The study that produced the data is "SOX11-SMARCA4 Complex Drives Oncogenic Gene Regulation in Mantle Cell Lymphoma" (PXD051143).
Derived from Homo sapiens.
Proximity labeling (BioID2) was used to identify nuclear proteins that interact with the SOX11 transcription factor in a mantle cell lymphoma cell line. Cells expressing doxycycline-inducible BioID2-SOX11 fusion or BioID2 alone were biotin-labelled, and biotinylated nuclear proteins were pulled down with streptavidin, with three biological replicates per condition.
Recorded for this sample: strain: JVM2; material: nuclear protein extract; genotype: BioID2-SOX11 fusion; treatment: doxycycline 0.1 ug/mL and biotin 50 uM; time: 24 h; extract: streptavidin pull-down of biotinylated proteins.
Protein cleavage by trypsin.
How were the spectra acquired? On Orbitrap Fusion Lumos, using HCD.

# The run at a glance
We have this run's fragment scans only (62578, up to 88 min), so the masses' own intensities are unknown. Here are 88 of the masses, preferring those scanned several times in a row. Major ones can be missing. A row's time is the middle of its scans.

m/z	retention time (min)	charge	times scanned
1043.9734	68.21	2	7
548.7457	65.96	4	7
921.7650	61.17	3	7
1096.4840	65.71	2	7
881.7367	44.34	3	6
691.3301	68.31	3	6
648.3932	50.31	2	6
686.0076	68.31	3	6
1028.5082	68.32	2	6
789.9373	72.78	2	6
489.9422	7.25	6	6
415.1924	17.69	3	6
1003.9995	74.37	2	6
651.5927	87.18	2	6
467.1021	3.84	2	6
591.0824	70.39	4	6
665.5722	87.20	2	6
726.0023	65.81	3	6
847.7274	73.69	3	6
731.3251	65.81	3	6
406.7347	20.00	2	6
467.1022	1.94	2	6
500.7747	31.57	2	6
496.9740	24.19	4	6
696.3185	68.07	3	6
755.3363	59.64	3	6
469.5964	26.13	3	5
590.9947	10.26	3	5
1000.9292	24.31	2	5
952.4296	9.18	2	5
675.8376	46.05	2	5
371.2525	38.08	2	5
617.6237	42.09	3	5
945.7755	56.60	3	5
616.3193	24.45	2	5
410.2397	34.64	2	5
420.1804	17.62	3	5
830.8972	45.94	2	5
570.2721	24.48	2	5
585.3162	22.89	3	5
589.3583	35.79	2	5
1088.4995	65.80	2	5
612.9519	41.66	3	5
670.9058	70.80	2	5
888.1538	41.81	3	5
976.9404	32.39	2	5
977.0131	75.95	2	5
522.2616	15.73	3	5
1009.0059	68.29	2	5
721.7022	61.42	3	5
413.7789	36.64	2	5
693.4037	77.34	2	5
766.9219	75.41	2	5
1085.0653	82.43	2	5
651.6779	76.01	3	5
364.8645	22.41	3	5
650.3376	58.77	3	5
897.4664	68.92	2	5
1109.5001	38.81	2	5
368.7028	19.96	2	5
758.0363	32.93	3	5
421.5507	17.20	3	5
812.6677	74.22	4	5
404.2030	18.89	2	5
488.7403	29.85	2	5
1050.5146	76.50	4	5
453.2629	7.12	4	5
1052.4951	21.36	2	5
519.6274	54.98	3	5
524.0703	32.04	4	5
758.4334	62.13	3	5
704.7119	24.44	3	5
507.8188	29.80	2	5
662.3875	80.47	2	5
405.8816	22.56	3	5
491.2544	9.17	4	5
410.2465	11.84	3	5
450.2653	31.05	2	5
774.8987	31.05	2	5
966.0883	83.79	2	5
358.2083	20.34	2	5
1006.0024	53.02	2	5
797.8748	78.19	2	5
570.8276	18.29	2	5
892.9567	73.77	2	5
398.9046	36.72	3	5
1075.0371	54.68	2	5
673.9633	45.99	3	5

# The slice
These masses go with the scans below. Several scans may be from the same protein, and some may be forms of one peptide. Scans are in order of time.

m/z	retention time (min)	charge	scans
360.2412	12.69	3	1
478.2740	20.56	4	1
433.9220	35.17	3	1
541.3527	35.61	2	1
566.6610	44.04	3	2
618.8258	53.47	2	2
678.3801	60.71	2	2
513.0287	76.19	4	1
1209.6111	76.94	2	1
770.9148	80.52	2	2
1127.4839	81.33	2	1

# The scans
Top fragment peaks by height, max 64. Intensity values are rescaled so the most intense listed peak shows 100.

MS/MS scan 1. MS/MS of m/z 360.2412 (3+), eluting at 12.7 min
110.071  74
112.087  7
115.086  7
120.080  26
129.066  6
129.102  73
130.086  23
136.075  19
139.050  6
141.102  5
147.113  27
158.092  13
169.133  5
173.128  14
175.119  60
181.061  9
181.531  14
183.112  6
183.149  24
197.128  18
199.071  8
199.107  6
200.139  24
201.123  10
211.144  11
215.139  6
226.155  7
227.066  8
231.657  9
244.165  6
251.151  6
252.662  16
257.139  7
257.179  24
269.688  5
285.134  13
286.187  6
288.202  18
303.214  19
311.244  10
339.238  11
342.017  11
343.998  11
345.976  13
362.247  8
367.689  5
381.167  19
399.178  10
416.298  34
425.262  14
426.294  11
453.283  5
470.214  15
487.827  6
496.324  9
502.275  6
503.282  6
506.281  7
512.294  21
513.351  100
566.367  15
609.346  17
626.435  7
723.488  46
Leading candidate: NLKPIPLKR, 99%
From: Serine/threonine-protein phosphatase 1 regulatory subunit 10 (PPP1R10, Q96QC0)
Peak assignments: Imm-R-NH3 (112.087) | y1-NH3+ (158.092) | y1+ (175.119) | a2+ (200.139) | y4++ (257.179) | y2-NH3+ (286.187) | y2+ (303.214) | LKP internal (339.238) | y6++ (362.247) | y3+ (416.298) | y7++ (426.294) | b4+ (453.283) | y4-NH3+ (496.324) | y4+ (513.351) | b5+ (566.367) | y5+ (626.435) | y6+ (723.488)

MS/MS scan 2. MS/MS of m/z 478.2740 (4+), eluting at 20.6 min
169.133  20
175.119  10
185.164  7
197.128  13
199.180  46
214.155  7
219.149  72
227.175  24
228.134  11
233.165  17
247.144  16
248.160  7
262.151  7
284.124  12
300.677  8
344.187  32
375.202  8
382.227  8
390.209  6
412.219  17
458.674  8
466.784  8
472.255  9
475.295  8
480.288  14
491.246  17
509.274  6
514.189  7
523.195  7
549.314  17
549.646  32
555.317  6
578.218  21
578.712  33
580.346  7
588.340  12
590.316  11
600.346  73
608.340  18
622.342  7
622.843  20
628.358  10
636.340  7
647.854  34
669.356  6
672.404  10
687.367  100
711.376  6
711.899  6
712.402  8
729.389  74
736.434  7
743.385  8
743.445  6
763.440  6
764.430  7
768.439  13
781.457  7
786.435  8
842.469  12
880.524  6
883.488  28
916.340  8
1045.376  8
Leading candidate: FVQLKPGEKPVPVDQTK, 99%
From: Mediator of RNA polymerase II transcription subunit 6 (MED6, O75586)
Peak assignments: a2+ (219.149) | b2+ (247.144) | y2+ (248.160) | PGE internal (284.124) | y6++ (344.187) | b3+ (375.202) | KPGE internal (412.219) | y4+ (491.246) | PGEKP internal (509.274) | y15+++ (555.317) | y16+++ (588.340) | y5+ (590.316) | PGEKPV internal (608.340) | y12++ (647.854) | y6-H2O+ (669.356) | y6+ (687.367) | y13++ (711.899) | y13++ isotope (712.402) | y14++ (768.439) | y7+ (786.435) | y8+ (883.488)

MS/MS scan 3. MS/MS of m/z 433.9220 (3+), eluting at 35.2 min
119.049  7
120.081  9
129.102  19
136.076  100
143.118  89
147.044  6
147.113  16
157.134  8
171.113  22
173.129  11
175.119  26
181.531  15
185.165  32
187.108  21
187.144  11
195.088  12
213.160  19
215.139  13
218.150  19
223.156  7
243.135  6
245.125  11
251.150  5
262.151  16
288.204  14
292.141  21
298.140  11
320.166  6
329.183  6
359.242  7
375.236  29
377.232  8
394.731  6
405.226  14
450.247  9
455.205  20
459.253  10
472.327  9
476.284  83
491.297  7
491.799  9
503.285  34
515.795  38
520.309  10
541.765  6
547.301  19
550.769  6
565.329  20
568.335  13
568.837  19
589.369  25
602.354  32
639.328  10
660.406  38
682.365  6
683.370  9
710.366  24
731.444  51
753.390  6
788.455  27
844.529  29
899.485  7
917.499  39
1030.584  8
Leading candidate: GIVLEK[Carboxymethyl]VGVEAK, 75%
From: Small ribosomal subunit protein uS12 (RPS23, P62266), if the peptide is right
Peak assignments: y1-H2O+ (129.102) | a2+ (143.118) | y1+ (147.113) | b2+ (171.113) | y2+ (218.150) | y3-H2O+ (329.183) | y7++ (394.731) | y8-H2O++ (450.247) | y8++ (459.253) | y5+ (503.285) | y9++ (515.795) | y10++ (565.329) | y6+ (602.354) | y7+ (788.455) | y8-H2O+ (899.485) | y8+ (917.499) | y9+ (1030.584)

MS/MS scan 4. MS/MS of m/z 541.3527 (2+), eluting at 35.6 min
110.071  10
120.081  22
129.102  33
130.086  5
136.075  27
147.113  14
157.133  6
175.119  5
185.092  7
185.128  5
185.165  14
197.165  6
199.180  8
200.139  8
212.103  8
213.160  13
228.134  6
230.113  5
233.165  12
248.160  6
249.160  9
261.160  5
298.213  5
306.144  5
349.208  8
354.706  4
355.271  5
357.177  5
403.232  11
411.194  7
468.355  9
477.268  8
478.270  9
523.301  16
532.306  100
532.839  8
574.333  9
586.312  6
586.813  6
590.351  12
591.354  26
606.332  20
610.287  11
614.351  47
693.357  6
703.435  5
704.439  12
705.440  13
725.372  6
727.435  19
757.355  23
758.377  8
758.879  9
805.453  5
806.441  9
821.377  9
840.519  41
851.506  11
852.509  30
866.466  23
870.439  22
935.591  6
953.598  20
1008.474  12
Leading candidate: KILLLEAGPK, 99%
From: Ubiquinone biosynthesis monooxygenase COQ6, mitochondrial (COQ6, Q9Y2Z9)
Peak assignments: y1-H2O+ (129.102) | y1-NH3+ (130.086) | y1+ (147.113) | b3+ (355.271) | b4+ (468.355) | parent-NH3++ (532.839) | y6+ (614.351) | y7+ (727.435) | y8+ (840.519) | b9+ (935.591) | y9+ (953.598)
Further peaks fit a co-eluting peptide: QTFLLQTTK (2+, m/z 540.31): b2+ (230.113) | y2+ (248.160) | y3+ (349.208) | y4+ (477.268) | y5+ (590.351) | y6+ (703.435)

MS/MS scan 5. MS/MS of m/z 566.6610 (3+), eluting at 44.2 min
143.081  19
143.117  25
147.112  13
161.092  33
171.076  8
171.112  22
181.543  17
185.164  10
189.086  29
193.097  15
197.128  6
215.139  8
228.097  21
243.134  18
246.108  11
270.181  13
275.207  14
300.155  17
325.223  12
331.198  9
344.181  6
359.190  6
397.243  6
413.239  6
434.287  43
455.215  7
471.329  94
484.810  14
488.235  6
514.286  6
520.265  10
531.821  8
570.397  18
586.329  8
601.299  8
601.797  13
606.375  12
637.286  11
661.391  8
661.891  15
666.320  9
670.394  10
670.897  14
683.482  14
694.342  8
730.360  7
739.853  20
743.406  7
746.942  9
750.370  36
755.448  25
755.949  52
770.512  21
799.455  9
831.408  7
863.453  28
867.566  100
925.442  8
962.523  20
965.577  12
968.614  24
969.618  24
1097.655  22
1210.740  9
Leading candidate: STGLELETPSLVPVKK, 99%
From: Serine/threonine-protein phosphatase 1 regulatory subunit 10 (PPP1R10, Q96QC0)
Peak assignments: GL-CO internal (143.117) | y1+ (147.112) | a2+ (161.092) | b2-H2O+ (171.076) | GL internal (171.112) | b2+ (189.086) | VP internal (197.128) | LE-CO internal (215.139) | b3-H2O+ (228.097) | LE internal (243.134) | b3+ (246.108) | y2+ (275.207) | GLE internal (300.155) | PVK internal (325.223) | a4+ (331.198) | LET internal (344.181) | b4+ (359.190) | PSLV internal (397.243) | GLEL internal (413.239) | y8++ (434.287) | y4+ (471.329) | y9++ (484.810) | b5+ (488.235) | y5+ (570.397) | y12-H2O++ (661.391) | y12++ (670.394) | y12++ isotope (670.897) | y6+ (683.482) | b7+ (730.360) | y14++ (755.448) | y7+ (770.512) | b8+ (831.408) | y8+ (867.566) | y9+ (968.614) | y9+ isotope (969.618) | y10+ (1097.655) | y11+ (1210.740)

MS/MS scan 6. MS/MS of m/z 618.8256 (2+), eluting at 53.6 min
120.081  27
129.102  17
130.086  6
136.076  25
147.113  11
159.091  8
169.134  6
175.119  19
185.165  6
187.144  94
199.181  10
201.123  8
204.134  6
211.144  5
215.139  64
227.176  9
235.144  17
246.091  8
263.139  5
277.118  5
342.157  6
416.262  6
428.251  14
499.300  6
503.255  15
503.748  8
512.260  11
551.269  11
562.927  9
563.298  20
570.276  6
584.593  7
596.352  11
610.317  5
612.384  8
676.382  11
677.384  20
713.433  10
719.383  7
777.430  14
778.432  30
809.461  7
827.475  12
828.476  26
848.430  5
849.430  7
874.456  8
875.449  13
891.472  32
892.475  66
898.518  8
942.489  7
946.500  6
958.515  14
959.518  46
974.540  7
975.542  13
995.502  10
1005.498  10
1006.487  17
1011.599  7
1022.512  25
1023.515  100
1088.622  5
Leading candidate: TLMNTIM[Oxidation]QLR, 99%
From: SWI/SNF-related matrix-associated actin-dependent regulator of chromatin subfamily A member 4 (SMARCA4, P51532) (or a close relative)
Peak assignments: y1+ (175.119) | a2+ (187.144) | b2+ (215.139) | y3+ (416.262) | y4-CH4SO+ (499.300) | y4+ (563.298) | parent-NH3++ (610.317) | y5-CH4SO+ (612.384) | y5+ (676.382) | y6-CH4SO+ (713.433) | y6+ (777.430) | y7-CH4SO+ (827.475) | y7+ (891.472) | y8-CH4SO+ (958.515) | y8+ (1022.512)

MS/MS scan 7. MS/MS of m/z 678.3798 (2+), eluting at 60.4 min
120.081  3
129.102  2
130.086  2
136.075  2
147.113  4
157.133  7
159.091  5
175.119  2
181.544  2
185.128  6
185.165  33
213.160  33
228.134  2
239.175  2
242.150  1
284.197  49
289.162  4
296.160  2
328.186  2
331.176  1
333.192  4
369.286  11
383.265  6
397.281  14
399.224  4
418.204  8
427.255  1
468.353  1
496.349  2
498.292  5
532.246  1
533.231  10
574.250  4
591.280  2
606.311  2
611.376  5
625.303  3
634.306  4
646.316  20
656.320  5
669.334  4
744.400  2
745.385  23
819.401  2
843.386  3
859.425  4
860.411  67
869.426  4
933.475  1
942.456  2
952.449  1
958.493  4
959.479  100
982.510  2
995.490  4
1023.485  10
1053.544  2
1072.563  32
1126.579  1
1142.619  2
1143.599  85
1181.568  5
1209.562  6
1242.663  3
Leading candidate: LVAIVDVIDQ[Deamidated]NR, 95%
From: Large ribosomal subunit protein eL14 (RPL14, P50914)
Peak assignments: AI-CO internal (157.133) | y1+ (175.119) | AI internal (185.128) | a2+ (185.165) | b2+ (213.160) | b3+ (284.197) | y2+ (289.162) | IVD internal (328.186) | a4+ (369.286) | VAIV internal (383.265) | b4+ (397.281) | AIVD internal (399.224) | y3+ (418.204) | IVDV internal (427.255) | a5+ (468.353) | b5+ (496.349) | y4+ (533.231) | b6+ (611.376) | y5+ (646.316) | y6+ (745.385) | y7-NH3+ (843.386) | y7+ (860.411) | y8-NH3+ (942.456) | y8+ (959.479) | y9+ (1072.563) | y10-NH3+ (1126.579) | y10+ (1143.599) | y11+ (1242.663)

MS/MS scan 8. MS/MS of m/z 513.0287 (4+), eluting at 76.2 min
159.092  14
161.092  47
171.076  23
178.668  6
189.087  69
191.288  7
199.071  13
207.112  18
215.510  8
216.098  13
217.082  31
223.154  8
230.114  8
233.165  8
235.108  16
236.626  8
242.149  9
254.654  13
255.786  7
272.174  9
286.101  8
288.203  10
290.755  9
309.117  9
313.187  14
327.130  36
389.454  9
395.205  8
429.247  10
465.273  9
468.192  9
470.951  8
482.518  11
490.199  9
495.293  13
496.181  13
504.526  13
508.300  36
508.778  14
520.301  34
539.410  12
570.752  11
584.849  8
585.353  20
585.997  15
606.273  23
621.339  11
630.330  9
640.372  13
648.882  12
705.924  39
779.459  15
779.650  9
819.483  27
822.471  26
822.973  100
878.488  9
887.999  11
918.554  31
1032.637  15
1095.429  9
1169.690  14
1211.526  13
Leading candidate: not identified

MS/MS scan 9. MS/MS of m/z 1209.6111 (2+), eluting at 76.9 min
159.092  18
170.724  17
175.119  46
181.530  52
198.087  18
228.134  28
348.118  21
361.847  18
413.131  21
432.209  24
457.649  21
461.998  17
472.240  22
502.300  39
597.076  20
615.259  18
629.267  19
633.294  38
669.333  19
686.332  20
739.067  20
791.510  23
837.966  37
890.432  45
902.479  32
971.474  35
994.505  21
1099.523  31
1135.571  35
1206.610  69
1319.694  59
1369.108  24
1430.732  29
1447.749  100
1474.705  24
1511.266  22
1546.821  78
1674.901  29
Leading candidate: ALEDADEKVQLANQIYDLVDR, 90%
From: Inhibitor of growth protein 3 (ING3, Q9NXR8)
Peak assignments: y1+ (175.119) | VQ internal (228.134) | DEKV internal (472.240) | y4+ (502.300) | b6+ (615.259) | y14++ (837.966) | y15++ (902.479) | b9+ (971.474) | b10+ (1099.523) | y9+ (1135.571) | y10+ (1206.610) | y11+ (1319.694) | y12-NH3+ (1430.732) | y12+ (1447.749) | y13+ (1546.821) | y14+ (1674.901)

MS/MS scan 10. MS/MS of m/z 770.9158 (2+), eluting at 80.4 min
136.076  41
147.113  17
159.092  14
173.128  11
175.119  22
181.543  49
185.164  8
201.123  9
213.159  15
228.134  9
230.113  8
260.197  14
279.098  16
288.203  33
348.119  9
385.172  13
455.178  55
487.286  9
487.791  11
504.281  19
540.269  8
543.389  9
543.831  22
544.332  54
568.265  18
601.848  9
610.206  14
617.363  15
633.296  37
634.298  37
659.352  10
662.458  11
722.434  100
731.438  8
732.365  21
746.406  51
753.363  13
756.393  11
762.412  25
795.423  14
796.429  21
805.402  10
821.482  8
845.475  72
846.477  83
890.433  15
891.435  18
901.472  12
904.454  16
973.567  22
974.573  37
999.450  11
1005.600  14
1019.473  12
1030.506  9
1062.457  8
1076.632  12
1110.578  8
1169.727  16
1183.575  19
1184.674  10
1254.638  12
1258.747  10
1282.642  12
Leading candidate: unidentified

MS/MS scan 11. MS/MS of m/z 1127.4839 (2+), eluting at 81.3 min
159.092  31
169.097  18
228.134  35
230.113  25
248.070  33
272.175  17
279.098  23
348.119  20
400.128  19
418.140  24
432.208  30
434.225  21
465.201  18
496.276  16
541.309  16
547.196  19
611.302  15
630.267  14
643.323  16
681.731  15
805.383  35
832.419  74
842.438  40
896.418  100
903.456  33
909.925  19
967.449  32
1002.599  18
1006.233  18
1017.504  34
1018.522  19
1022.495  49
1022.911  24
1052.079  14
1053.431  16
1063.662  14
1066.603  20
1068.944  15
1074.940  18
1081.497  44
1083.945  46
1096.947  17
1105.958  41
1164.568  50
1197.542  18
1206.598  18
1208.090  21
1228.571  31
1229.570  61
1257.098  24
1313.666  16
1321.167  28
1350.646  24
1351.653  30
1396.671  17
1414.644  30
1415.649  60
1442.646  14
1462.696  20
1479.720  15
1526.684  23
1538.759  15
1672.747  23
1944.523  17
Leading candidate: SC[Carbamidomethyl]STFEQWFNAPFAM[Oxidation]TGEK, 99%
From: SWI/SNF-related matrix-associated actin-dependent regulator of chromatin subfamily A member 4 (SMARCA4, P51532)
Peak assignments: Imm-W (159.092) | b2+ (248.070) | b4-H2O+ (418.140) | y4+ (434.225) | STFE internal (465.201) | y8-CH4SO+ (832.419) | y8+ (896.418) | y9-CH4SO+ (903.456) | y15++ (909.925) | y9+ (967.449) | y10-CH4SO+ (1017.504) | y18-H2O++ (1074.940) | y10+ (1081.497) | y18++ (1083.945) | y11-CH4SO+ (1164.568) | y11+ (1228.571) | y12-CH4SO+ (1350.646) | y12-CH4SO+ isotope (1351.653) | y12+ (1414.644)

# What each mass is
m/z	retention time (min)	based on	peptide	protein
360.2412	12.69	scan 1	NLKPIPLKR	PPP1R10
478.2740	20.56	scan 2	FVQLKPGEKPVPVDQTK	MED6
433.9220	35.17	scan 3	GIVLEK[Carboxymethyl]VGVEAK (uncertain)	RPS23, if the peptide is right
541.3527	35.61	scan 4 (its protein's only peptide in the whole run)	KILLLEAGPK	COQ6 (rests on one peptide)
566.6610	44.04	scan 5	STGLELETPSLVPVKK	PPP1R10
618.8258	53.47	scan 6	TLMNTIM[Oxidation]QLR	SMARCA4 (or a close relative)
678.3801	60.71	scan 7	LVAIVDVIDQ[Deamidated]NR	RPL14
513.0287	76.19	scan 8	not assigned	-
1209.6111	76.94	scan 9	ALEDADEKVQLANQIYDLVDR	ING3
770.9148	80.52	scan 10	not assigned	-
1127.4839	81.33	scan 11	SC[Carbamidomethyl]STFEQWFNAPFAM[Oxidation]TGEK	SMARCA4

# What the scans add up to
- Scans 1 and 5: 2 peptides of Serine/threonine-protein phosphatase 1 regulatory subunit 10 (PPP1R10, Q96QC0). These scans cover residues 210-225 and 237-245 of its 940 residues.
- Scans 6 and 11: 2 peptides of SWI/SNF-related matrix-associated actin-dependent regulator of chromatin subfamily A member 4 (SMARCA4, P51532). These scans cover residues 935-953 and 1034-1043 of its 1647 residues. 1 of the peptides could also come from a close relative.